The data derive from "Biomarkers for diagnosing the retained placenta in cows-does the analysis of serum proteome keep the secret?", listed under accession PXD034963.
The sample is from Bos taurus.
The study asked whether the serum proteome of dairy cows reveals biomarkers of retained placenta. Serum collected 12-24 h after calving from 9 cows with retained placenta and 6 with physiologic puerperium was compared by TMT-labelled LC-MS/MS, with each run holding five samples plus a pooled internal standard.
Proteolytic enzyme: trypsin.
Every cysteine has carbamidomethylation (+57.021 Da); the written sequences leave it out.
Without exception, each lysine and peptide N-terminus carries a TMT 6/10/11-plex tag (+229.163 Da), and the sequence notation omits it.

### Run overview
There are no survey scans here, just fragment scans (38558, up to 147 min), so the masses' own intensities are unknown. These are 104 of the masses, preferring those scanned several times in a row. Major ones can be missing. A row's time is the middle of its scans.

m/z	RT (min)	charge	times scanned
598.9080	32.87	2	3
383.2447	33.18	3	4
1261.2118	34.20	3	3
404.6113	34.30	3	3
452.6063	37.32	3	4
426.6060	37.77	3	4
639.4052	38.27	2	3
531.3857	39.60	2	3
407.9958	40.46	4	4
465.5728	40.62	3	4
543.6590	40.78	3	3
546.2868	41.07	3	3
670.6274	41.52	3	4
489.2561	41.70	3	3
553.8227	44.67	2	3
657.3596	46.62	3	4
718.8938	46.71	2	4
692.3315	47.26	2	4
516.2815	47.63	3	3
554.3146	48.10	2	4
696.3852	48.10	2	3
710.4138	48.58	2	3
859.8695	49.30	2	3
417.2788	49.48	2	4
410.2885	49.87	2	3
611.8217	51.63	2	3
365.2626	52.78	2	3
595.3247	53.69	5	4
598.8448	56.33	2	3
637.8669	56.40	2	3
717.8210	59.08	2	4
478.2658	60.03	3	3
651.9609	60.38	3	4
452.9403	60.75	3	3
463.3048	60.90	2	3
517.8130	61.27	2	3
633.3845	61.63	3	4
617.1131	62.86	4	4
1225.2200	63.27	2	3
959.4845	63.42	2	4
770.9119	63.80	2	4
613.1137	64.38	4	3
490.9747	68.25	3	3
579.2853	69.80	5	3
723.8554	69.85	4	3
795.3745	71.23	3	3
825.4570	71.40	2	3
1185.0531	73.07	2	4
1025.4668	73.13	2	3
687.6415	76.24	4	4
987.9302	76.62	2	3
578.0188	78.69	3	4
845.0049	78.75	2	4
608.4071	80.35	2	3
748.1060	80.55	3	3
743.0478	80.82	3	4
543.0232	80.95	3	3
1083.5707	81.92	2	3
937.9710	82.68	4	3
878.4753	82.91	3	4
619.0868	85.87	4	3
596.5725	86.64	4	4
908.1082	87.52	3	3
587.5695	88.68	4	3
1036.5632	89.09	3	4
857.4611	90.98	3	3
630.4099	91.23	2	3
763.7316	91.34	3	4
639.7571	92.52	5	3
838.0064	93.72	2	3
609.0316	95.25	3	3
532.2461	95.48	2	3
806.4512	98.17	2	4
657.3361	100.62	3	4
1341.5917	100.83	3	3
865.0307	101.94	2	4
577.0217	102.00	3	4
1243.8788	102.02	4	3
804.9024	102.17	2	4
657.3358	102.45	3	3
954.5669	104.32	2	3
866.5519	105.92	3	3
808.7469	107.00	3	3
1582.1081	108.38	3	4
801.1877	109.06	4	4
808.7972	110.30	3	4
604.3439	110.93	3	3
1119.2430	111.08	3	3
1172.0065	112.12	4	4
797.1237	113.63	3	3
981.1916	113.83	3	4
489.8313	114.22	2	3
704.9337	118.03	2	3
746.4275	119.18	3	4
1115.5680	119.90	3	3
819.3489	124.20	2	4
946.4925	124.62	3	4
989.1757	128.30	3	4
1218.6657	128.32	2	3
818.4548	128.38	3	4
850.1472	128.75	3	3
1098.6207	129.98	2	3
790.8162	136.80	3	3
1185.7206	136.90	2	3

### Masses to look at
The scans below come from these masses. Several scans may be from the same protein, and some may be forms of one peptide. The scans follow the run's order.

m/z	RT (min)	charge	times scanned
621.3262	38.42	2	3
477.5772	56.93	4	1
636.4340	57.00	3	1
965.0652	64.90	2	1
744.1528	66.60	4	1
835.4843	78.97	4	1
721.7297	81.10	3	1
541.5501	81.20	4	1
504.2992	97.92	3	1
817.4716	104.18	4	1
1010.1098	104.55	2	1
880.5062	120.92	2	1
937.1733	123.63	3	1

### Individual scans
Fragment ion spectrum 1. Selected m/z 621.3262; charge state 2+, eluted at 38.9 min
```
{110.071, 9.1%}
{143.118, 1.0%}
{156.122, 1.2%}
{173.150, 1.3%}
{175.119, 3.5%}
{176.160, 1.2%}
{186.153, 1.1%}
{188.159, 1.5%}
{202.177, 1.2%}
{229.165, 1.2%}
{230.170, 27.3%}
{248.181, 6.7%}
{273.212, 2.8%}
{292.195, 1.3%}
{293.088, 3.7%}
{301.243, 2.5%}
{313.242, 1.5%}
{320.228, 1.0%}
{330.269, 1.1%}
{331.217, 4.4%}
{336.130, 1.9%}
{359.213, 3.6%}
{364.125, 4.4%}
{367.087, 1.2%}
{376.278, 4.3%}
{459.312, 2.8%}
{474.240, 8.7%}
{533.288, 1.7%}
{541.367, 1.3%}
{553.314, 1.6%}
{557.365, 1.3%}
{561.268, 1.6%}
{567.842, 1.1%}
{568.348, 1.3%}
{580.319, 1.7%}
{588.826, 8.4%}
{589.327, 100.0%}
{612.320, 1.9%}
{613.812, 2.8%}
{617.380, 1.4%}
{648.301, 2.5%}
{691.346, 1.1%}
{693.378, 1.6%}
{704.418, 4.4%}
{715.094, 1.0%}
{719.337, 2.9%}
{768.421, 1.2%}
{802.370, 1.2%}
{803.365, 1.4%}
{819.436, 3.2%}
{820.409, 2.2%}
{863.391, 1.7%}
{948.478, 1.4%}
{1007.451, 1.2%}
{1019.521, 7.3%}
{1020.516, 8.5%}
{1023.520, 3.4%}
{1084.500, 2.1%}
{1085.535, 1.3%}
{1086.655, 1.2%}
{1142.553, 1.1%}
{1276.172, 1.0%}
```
Peak labels: y1 = 376.28, y5 = 768.42, b1 = 359.21, b2 = 474.24, b3 = 561.27, b4 = 648.30, b5 = 719.34, y2-CH4SO = 459.31, y4-CH4SO = 617.38, y5-CH4SO = 704.42, y6-CH4SO = 819.44, a1 = 331.22, a5 = 691.35, parent-CH4SO++ = 589.33, parent-H2O++ = 612.32, tag ion = 230.17
What it could be:
  EDSSAM[+15.9949]K [very likely, 90%]
Source protein: Pregnancy zone protein (LOC506828, F1MJK3)

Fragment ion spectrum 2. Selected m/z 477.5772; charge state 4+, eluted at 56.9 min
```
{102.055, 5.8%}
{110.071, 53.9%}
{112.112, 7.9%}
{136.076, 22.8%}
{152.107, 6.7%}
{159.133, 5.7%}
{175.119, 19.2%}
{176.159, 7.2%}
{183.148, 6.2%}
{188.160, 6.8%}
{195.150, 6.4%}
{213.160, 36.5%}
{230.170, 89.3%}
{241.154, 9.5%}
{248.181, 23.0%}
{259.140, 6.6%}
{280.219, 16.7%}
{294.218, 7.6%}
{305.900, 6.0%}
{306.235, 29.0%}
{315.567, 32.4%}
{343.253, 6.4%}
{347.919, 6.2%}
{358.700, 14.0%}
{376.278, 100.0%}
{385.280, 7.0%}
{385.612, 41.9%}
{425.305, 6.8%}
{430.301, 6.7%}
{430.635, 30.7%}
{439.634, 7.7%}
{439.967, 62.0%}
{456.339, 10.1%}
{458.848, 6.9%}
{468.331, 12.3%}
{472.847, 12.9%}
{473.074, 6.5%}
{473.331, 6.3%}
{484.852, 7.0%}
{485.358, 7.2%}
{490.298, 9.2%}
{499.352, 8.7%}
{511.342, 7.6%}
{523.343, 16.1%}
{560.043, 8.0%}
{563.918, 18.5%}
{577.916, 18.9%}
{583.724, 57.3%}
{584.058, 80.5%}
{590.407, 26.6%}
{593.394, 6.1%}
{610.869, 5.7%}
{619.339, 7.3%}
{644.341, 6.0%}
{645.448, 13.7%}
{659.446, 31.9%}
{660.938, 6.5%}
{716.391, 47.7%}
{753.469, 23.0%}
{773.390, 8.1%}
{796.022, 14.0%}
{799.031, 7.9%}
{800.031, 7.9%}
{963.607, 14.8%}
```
Peak labels: y1 = 376.28, y3 = 590.41, y4 = 753.47, y6 = 963.61, y7++ = 660.94, b1++ = 294.22, b2++ = 472.85, b2+++ = 315.57, b3+++ = 347.92, b4++ = 577.92, b4+++ = 385.61, b5++ = 659.45, b5+++ = 439.97, b7+++ = 511.34, parent-H2O++++ = 473.07, imm(Y) = 136.08, tag ion = 230.17
What it could be:
  KKPIYITK [near certain, 99%]
Source protein: Pregnancy zone protein (LOC506828, F1MJK3)

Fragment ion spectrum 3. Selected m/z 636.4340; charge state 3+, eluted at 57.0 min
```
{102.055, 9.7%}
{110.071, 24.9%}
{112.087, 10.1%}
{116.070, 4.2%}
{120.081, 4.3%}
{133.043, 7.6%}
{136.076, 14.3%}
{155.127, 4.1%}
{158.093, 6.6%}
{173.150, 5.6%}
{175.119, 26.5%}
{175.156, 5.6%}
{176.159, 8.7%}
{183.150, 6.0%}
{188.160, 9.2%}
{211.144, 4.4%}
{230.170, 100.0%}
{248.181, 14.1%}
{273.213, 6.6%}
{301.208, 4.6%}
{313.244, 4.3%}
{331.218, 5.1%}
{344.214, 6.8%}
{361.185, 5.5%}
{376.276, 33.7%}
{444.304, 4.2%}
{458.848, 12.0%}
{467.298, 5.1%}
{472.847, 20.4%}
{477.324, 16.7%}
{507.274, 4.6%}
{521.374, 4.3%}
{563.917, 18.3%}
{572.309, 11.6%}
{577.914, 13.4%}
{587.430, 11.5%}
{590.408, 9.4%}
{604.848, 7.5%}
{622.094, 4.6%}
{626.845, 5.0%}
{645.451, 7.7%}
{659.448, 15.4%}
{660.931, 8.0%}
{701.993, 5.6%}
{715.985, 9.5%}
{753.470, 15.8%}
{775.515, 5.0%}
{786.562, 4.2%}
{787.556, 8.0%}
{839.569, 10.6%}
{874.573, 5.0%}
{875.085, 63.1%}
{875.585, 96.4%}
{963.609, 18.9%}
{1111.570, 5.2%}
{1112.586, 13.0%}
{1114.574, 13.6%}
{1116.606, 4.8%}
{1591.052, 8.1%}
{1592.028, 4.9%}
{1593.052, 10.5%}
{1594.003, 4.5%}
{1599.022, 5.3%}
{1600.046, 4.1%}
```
Same neutral mass as scan 2, at another charge and at about the same time. The peaks in common include that scan's b2++, b4++, b5++, y1, y3, y4, y6 and y7++.
Peak labels: y1 = 376.28, y2 = 477.32, y3 = 590.41, y4 = 753.47, y6 = 963.61, y7++ = 660.93, b1 = 587.43, b2++ = 472.85, b3++ = 521.37, b4++ = 577.91, b5++ = 659.45, b6++ = 715.99, imm(Y) = 136.08, tag ion = 230.17
What it could be:
  KKPIYITK [near certain, 99%]
Source protein: Pregnancy zone protein (LOC506828, F1MJK3)

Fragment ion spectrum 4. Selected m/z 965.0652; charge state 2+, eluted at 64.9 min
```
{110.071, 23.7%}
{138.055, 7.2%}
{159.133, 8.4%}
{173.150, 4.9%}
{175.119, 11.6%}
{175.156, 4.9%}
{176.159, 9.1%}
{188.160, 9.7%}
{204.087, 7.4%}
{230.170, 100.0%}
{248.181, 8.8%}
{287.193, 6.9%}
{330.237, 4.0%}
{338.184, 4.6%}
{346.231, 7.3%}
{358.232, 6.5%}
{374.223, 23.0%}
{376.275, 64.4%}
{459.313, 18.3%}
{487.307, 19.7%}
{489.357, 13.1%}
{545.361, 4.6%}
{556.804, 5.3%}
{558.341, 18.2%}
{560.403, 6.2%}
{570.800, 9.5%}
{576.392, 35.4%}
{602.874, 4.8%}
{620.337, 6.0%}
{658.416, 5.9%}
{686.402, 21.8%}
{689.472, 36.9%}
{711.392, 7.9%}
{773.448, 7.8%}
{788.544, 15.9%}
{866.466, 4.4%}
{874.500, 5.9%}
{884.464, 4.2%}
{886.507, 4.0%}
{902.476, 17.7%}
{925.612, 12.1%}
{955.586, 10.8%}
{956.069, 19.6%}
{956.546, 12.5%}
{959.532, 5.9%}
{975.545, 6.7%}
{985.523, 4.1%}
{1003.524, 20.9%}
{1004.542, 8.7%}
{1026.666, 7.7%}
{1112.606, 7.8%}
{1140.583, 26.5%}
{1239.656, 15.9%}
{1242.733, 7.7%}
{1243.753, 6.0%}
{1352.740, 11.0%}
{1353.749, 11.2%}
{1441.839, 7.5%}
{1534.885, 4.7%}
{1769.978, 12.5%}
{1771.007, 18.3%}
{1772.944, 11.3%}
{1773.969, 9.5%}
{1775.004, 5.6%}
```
Peak labels: y1 = 376.28, y2 = 489.36, y3 = 576.39, y4 = 689.47, y5 = 788.54, y6 = 925.61, y7 = 1026.67, y9 = 1242.73, y11 = 1441.84, b1 = 287.19, b2 = 374.22, b3 = 487.31, b4 = 558.34, b5 = 686.40, b6 = 773.45, b7 = 902.48, b8 = 1003.52, b9 = 1140.58, b9++ = 570.80, b10 = 1239.66, b10++ = 620.34, b11 = 1352.74, y10-NH3 = 1353.75, b7-H2O = 884.46, b8-H2O = 985.52, b12-H2O++ = 711.39, a2 = 346.23, a3 = 459.31, parent-NH3++ = 956.07, THV internal = 338.18, imm(H) = 110.07, tag ion = 230.17
What it could be:
  GSIAQSETHVLSIK with an M+1 precursor [near certain, 99%]
Source protein: Pregnancy zone protein (LOC506828, F1MJK3)

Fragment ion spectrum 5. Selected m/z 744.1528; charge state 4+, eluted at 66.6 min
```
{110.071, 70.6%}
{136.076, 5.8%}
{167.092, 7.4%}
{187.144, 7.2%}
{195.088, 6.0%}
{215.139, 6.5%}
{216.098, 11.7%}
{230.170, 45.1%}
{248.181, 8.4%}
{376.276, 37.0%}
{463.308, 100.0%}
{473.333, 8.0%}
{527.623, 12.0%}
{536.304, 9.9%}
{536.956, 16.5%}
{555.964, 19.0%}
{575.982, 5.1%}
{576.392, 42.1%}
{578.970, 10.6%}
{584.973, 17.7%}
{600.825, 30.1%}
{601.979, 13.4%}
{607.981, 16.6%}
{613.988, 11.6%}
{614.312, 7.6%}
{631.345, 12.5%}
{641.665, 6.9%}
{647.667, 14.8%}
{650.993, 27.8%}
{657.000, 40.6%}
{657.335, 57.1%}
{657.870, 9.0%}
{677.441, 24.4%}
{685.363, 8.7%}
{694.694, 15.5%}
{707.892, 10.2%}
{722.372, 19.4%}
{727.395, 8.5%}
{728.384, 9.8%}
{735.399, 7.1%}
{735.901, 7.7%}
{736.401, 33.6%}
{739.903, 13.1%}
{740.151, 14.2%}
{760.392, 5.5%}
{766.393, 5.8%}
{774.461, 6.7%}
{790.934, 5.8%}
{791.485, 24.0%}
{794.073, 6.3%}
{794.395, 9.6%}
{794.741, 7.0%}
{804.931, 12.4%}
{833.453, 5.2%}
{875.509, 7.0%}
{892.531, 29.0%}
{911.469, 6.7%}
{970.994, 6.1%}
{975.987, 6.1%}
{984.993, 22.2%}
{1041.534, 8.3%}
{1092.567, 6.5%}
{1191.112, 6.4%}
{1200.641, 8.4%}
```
Peak labels: y1 = 376.28, y2 = 463.31, y3 = 576.39, y4 = 677.44, y5 = 791.49, y6 = 892.53, b8++ = 536.30, b9 = 1200.64, b9++ = 600.83, b11++ = 707.89, b12++ = 736.40, b13++ = 804.93, b13+++ = 536.96, b14+++ = 555.96, b15+++ = 584.97, b16+++ = 613.99, b17++ = 984.99, b17+++ = 657.00, b18++ = 1041.53, b18+++ = 694.69, b19+++ = 728.38, b20+++ = 766.39, y5-NH3 = 774.46, y6-NH3 = 875.51, b12-H2O++ = 727.40, b16-H2O++ = 911.47, b17-H2O++ = 975.99, parent-NH3++++ = 739.90, GH-CO internal = 167.09, LT-CO internal = 187.14, GH internal = 195.09, LT internal = 215.14, TN internal = 216.10, imm(H) = 110.07, tag ion = 230.17, b17+++ M+1 = 657.34, parent-NH3++++ M+1 = 740.15
What it could be:
  VREEGTGLELTGHGSSEITNTLSK [near certain, 99%]
Source protein: Pregnancy zone protein (LOC506828, F1MJK3)

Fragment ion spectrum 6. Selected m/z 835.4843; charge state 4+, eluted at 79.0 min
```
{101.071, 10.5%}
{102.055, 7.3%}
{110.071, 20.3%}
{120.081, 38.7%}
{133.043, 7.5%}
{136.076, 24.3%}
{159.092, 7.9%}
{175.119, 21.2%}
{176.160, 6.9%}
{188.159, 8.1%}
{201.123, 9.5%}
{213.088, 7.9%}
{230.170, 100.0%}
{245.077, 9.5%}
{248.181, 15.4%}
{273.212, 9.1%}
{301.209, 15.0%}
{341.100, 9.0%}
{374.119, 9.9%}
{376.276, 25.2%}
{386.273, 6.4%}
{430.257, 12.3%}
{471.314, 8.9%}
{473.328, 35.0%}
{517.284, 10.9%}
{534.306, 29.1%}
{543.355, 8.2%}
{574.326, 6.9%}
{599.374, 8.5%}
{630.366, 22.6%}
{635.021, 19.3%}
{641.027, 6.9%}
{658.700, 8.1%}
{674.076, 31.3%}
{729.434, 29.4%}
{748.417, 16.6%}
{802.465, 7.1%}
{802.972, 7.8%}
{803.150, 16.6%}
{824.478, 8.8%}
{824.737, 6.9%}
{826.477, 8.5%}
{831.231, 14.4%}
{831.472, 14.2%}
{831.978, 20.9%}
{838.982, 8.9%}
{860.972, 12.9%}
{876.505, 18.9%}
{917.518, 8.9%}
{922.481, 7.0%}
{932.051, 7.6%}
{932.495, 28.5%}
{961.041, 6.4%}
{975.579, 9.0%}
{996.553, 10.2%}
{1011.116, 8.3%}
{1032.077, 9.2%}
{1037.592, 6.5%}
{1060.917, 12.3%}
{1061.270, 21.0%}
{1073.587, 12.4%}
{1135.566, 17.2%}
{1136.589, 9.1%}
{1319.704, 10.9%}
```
Peak labels: y1 = 175.12, y8 = 932.50, y12++ = 831.98, y13+++ = 674.08, b1 = 301.21, b2 = 430.26, b3 = 517.28, b4 = 630.37, b5 = 729.43, b6 = 876.51, b7 = 975.58, b10 = 1319.70, b11++ = 838.98, b15+++ = 803.15, a1 = 273.21, parent-NH3++++ = 831.23, imm(Q) = 101.07, imm(E) = 102.06, imm(F) = 120.08, imm(Y) = 136.08, tag ion = 230.17
What it could be:
  AESLVFVQTDKPIYKPGQTVQFR [near certain, 99%]
Source protein: Pregnancy zone protein (LOC506828, F1MJK3)

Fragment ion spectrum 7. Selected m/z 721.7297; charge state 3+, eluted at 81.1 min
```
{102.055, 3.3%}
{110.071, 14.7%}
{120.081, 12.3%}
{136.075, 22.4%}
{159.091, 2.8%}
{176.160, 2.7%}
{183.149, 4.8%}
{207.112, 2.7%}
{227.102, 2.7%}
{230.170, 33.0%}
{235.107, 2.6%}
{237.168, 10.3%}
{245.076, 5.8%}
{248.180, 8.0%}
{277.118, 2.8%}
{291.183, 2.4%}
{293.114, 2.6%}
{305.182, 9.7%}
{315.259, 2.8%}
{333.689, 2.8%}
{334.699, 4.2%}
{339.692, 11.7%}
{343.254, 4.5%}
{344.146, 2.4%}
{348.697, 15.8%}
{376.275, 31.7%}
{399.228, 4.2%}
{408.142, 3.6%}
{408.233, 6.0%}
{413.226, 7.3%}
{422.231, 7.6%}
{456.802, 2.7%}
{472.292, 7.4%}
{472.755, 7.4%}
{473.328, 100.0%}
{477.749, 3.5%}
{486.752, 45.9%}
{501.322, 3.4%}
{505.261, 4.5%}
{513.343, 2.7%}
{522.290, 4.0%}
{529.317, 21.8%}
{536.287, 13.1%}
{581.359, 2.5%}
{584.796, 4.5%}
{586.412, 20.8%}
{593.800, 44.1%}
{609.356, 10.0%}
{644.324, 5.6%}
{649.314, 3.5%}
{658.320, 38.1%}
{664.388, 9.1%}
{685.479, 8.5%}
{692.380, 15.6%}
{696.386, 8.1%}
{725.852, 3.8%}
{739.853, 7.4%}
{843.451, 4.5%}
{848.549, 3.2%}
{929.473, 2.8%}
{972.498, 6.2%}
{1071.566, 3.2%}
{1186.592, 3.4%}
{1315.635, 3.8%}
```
Peak labels: y1 = 376.28, y2 = 473.33, y2++ = 237.17, y3 = 586.41, y4 = 685.48, y5 = 848.55, b1 = 343.25, b2 = 472.29, b3 = 609.36, b3++ = 305.18, b4 = 696.39, b4++ = 348.70, b5 = 843.45, b5++ = 422.23, b6 = 972.50, b6++ = 486.75, b7 = 1071.57, b7++ = 536.29, b8 = 1186.59, b8++ = 593.80, b9 = 1315.64, b9++ = 658.32, b10++ = 739.85, b4-H2O++ = 339.69, b5-H2O++ = 413.23, b6-H2O++ = 477.75, b8-H2O++ = 584.80, b9-H2O++ = 649.31, a1 = 315.26, a3 = 581.36, SF-CO internal = 207.11, SF internal = 235.11, DE internal = 245.08, FE internal = 277.12, EY internal = 293.11, EVD internal = 344.15, DEY internal = 408.14, imm(E) = 102.06, imm(H) = 110.07, imm(F) = 120.08, imm(Y) = 136.08, tag ion = 230.17
What it could be:
  IEHSFEVDEYVLPK [near certain, 99%]
Source protein: Pregnancy zone protein (LOC506828, F1MJK3)

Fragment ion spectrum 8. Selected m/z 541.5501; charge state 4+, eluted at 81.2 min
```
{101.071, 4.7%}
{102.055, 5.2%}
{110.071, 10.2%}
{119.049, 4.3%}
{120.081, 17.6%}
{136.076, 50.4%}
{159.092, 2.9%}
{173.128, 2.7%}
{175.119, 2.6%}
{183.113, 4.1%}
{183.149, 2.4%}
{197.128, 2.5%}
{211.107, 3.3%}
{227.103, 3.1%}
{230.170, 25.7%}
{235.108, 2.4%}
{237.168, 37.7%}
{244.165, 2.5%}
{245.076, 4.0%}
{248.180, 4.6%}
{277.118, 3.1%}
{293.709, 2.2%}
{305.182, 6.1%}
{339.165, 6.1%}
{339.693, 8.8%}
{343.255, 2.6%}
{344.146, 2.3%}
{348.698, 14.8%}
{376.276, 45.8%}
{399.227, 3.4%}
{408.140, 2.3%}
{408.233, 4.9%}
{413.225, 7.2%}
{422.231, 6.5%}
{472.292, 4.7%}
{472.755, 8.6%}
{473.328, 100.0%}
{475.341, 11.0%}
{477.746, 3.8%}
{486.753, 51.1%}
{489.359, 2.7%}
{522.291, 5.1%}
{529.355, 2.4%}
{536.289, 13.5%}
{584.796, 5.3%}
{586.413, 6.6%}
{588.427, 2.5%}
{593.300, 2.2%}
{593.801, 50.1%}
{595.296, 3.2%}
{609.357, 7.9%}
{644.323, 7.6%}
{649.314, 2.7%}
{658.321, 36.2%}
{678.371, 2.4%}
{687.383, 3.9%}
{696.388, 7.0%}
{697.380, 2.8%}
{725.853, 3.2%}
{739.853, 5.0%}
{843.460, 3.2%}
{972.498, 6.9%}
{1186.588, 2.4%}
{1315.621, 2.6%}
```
Same neutral mass as scan 7, at another charge and at about the same time. The peaks in common include that scan's b8, b8++, b9++, b10++, y1, y2, y2++ and y3.
Peak labels: y1 = 376.28, y2 = 473.33, y2++ = 237.17, y3 = 586.41, y3++ = 293.71, b1 = 343.26, b2 = 472.29, b3 = 609.36, b3++ = 305.18, b4 = 696.39, b4++ = 348.70, b5 = 843.46, b5++ = 422.23, b6 = 972.50, b6++ = 486.75, b7++ = 536.29, b8 = 1186.59, b8++ = 593.80, b9++ = 658.32, b10++ = 739.85, b4-H2O = 678.37, b4-H2O++ = 339.69, b5-H2O++ = 413.23, b6-H2O++ = 477.75, b8-H2O++ = 584.80, b9-H2O++ = 649.31, SF internal = 235.11, DE internal = 245.08, FE internal = 277.12, EVD internal = 344.15, DEY internal = 408.14, imm(E) = 102.06, imm(H) = 110.07, imm(F) = 120.08, imm(Y) = 136.08, tag ion = 230.17
What it could be:
  IEHSFEVDEYVLPK [near certain, 99%]
Source protein: Pregnancy zone protein (LOC506828, F1MJK3)

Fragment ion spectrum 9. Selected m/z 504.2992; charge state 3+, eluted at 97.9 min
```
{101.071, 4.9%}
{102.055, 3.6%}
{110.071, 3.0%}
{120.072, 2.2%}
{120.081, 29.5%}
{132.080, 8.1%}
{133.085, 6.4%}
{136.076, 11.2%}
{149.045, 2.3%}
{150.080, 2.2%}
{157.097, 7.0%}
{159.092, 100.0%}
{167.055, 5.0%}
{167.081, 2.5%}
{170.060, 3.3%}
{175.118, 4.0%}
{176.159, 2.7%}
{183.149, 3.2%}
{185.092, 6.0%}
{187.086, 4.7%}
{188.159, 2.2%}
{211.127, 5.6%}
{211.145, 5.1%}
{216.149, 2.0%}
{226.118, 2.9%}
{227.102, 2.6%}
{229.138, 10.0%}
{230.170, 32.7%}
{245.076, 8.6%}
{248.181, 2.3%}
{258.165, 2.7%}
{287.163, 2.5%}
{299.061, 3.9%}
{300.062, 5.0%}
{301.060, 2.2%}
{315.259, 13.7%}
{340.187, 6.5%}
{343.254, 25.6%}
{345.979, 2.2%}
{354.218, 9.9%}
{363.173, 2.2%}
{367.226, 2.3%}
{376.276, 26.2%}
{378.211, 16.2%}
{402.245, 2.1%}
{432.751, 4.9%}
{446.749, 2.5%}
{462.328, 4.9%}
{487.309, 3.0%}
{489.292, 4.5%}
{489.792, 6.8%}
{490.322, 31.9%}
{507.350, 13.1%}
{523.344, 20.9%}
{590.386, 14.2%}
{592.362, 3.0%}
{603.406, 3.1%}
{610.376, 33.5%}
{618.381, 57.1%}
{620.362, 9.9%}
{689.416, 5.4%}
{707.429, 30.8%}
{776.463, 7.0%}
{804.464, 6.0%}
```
Peak labels: y1 = 376.28, y2 = 523.34, y3 = 610.38, y4 = 707.43, y4++ = 354.22, b1 = 343.25, b2 = 490.32, b3 = 618.38, b4 = 804.46, y3-H2O = 592.36, y4-H2O = 689.42, a1 = 315.26, a2 = 462.33, a3 = 590.39, a4 = 776.46, PS-CO internal = 157.10, PS-H2O internal = 167.08, PS internal = 185.09, imm(Q) = 101.07, imm(F) = 120.08, imm(W) = 159.09, tag ion = 230.17
What it could be:
  IFQWPSFK [near certain, 99%]
Source protein: Pregnancy zone protein (LOC506828, F1MJK3)

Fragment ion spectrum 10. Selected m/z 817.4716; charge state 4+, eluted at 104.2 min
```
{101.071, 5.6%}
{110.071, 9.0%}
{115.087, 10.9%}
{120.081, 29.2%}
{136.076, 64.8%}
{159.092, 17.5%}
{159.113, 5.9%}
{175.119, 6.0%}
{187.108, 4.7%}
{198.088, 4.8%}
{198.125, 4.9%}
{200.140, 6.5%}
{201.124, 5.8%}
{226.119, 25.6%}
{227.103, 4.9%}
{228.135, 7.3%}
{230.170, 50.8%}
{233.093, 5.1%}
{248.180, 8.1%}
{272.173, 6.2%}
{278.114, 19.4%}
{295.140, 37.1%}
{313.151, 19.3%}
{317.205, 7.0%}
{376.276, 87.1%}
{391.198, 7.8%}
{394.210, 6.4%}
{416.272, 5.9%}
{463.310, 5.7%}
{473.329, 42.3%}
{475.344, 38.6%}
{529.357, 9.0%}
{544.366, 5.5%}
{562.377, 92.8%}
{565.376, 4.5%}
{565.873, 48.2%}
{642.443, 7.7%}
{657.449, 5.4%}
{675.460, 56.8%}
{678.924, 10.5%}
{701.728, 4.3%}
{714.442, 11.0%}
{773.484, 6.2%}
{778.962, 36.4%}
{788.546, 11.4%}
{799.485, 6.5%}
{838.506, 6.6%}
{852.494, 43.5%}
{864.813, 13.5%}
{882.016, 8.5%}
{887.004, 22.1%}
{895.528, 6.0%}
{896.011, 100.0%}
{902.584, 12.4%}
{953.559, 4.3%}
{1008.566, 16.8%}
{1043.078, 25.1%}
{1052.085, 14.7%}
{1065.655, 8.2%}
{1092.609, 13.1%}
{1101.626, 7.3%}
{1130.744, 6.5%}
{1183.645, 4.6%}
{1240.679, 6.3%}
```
Peak labels: y1 = 376.28, y2 = 475.34, y3 = 562.38, y4 = 675.46, y5 = 788.55, y6 = 902.58, y7 = 1065.66, b1 = 317.21, b2 = 416.27, b3 = 529.36, b4 = 642.44, b5 = 773.48, b6 = 1130.74, b6++ = 565.87, b8++ = 678.92, b9++ = 714.44, b10++ = 778.96, b11++ = 852.49, b12++ = 896.01, b14++ = 1008.57, b15++ = 1052.09, b16++ = 1101.63, y3-H2O = 544.37, y4-H2O = 657.45, b12-H2O++ = 887.00, b15-H2O++ = 1043.08, b16-H2O++ = 1092.61, SV-CO internal = 159.11, SV internal = 187.11, PQ-CO internal = 198.13, NL-CO internal = 200.14, LS internal = 201.12, PQ internal = 226.12, PE internal = 227.10, NL internal = 228.14, YN internal = 278.11, SPQ-H2O internal = 295.14, SPQ internal = 313.15, YNL internal = 391.20, imm(Q) = 101.07, imm(F) = 120.08, imm(Y) = 136.08, tag ion = 230.17
What it could be:
  SVLLMKPEAEFSPQSVYNLLSVK [near certain, 99%]
Source protein: Pregnancy zone protein (LOC506828, F1MJK3)

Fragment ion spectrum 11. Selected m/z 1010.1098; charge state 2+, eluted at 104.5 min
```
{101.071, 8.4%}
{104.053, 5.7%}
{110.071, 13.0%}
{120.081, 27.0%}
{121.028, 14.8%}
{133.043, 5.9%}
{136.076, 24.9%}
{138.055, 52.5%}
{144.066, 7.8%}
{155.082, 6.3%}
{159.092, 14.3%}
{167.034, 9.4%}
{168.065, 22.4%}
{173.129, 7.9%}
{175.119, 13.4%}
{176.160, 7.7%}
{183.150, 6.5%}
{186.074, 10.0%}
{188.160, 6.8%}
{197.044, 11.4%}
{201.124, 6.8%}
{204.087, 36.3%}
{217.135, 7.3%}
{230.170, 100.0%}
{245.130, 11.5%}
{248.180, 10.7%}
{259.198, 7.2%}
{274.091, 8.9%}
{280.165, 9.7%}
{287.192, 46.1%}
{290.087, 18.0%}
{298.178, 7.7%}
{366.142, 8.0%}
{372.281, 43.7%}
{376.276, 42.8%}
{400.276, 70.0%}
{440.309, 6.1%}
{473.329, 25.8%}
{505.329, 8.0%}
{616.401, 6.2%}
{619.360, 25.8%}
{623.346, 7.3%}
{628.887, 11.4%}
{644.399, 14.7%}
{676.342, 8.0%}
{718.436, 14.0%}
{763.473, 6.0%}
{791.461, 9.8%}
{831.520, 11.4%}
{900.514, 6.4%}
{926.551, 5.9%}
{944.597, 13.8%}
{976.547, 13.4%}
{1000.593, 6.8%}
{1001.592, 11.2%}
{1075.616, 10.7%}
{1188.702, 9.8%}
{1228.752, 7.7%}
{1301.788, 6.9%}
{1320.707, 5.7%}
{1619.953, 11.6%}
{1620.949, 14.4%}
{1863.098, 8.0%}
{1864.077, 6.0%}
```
Peak labels: y1 = 376.28, y3 = 619.36, y4 = 718.44, y5 = 831.52, y6 = 944.60, y9 = 1228.75, y12 = 1619.95, b1 = 287.19, b2 = 400.28, b4 = 644.40, b5 = 791.46, b7 = 976.55, b8 = 1075.62, b9 = 1188.70, b10 = 1301.79, a1 = 259.20, a2 = 372.28, a4 = 616.40, a5 = 763.47, parent-NH3++ = 1001.59, PFFGQV internal = 676.34, imm(Q) = 101.07, imm(F) = 120.08, tag ion = 230.17, y12 M+1 = 1620.95
What it could be:
  GLPFFGQVLLVNEK [near certain, 99%]
Source protein: Pregnancy zone protein (LOC506828, F1MJK3)

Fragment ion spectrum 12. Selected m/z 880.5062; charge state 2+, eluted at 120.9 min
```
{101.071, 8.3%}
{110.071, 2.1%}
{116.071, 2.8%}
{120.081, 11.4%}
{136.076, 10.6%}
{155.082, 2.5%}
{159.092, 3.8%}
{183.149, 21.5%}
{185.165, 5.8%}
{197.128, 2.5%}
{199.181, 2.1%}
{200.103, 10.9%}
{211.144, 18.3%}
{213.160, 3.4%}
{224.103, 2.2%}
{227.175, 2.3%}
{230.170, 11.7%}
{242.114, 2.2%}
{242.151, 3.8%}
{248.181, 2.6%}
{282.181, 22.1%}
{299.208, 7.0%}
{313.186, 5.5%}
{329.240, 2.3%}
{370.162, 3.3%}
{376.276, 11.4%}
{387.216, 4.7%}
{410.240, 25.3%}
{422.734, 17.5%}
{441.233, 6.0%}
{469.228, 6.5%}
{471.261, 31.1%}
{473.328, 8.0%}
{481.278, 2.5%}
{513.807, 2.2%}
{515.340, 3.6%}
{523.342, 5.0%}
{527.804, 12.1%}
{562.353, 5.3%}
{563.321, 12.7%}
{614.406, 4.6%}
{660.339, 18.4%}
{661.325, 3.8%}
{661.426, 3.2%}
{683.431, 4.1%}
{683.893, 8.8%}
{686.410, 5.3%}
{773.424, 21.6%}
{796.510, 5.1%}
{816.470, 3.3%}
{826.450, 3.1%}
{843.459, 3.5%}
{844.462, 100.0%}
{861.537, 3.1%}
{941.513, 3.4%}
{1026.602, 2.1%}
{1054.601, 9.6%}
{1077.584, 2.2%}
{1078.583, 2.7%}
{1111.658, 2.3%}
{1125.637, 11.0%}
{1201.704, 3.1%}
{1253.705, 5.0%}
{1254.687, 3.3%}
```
Peak labels: b1 = 329.24, b4 = 660.34, b5 = 773.42, b6 = 844.46, b7 = 941.51, b8 = 1054.60, b9 = 1125.64, b10 = 1253.71, b6-H2O = 826.45, a6 = 816.47, a8 = 1026.60, IAP internal = 282.18, IAQ internal = 313.19, PIAQ internal = 410.24, imm(Q) = 101.07, imm(Y) = 136.08, tag ion = 230.17
What it could be:
  VESDIAPIAQLLVY [near certain, 99%]
Source protein: Pregnancy zone protein (LOC506828, F1MJK3)

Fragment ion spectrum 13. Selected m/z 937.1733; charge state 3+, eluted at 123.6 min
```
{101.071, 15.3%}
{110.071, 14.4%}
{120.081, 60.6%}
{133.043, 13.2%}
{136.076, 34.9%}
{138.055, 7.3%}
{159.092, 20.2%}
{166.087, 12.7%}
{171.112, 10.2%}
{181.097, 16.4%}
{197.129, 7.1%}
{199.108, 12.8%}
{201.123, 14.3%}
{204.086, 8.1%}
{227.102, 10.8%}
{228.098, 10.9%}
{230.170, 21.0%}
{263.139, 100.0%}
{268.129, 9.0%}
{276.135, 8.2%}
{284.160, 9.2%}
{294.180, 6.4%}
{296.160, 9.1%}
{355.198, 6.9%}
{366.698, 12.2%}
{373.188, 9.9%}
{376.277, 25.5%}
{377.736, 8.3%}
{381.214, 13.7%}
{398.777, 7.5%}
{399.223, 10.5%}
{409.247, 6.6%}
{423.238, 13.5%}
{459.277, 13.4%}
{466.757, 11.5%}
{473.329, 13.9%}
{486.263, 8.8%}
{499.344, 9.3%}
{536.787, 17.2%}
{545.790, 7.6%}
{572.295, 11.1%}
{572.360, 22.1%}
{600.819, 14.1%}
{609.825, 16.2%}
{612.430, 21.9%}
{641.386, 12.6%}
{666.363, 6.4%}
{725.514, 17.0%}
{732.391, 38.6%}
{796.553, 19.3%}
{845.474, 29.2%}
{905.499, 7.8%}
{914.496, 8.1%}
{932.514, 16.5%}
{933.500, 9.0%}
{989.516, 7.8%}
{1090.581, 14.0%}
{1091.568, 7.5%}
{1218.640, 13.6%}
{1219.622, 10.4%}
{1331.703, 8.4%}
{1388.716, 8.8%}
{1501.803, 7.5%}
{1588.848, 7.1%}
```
Peak labels: y1 = 166.09, y2 = 263.14, b3 = 459.28, b4 = 572.36, b5 = 732.39, b6 = 845.47, b7 = 932.51, b8 = 989.52, b9 = 1090.58, b11 = 1218.64, b12 = 1331.70, b13 = 1388.72, b14 = 1501.80, b15 = 1588.85, y3-H2O = 373.19, b7-H2O = 914.50, GLSP internal = 355.20, LSPT internal = 399.22, imm(Q) = 101.07, imm(F) = 120.08, imm(C(cam)) = 133.04, tag ion = 230.17
What it could be:
  ASALCLSGTAGLGLSPTISLTAFQPF [near certain, 99%]
Source protein: Pregnancy zone protein (LOC506828, F1MJK3)

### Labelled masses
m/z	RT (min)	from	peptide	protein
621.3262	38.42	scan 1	EDSSAM[+15.9949]K	Pregnancy zone protein (F1MJK3)
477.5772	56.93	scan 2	KKPIYITK	Pregnancy zone protein (F1MJK3)
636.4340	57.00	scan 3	KKPIYITK	Pregnancy zone protein (F1MJK3)
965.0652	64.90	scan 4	GSIAQSETHVLSIK with an M+1 precursor	Pregnancy zone protein (F1MJK3)
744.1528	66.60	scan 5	VREEGTGLELTGHGSSEITNTLSK	Pregnancy zone protein (F1MJK3)
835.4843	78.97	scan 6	AESLVFVQTDKPIYKPGQTVQFR	Pregnancy zone protein (F1MJK3)
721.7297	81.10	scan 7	IEHSFEVDEYVLPK	Pregnancy zone protein (F1MJK3)
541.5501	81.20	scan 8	IEHSFEVDEYVLPK	Pregnancy zone protein (F1MJK3)
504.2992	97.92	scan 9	IFQWPSFK	Pregnancy zone protein (F1MJK3)
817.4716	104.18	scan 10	SVLLMKPEAEFSPQSVYNLLSVK	Pregnancy zone protein (F1MJK3)
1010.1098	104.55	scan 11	GLPFFGQVLLVNEK	Pregnancy zone protein (F1MJK3)
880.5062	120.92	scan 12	VESDIAPIAQLLVY	Pregnancy zone protein (F1MJK3)
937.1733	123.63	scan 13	ASALCLSGTAGLGLSPTISLTAFQPF	Pregnancy zone protein (F1MJK3)

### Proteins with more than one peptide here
- Scans 1, 2, 3, 4, 5, 6, 7, 8, 9, 10, 11, 12 and 13: 11 peptides of Pregnancy zone protein (LOC506828, F1MJK3). These scans cover residues 112-142, 170-177, 210-223, 322-345, 358-371, 499-512, 526-539, 599-621, 735-741 and 782-807 of its 1491 residues.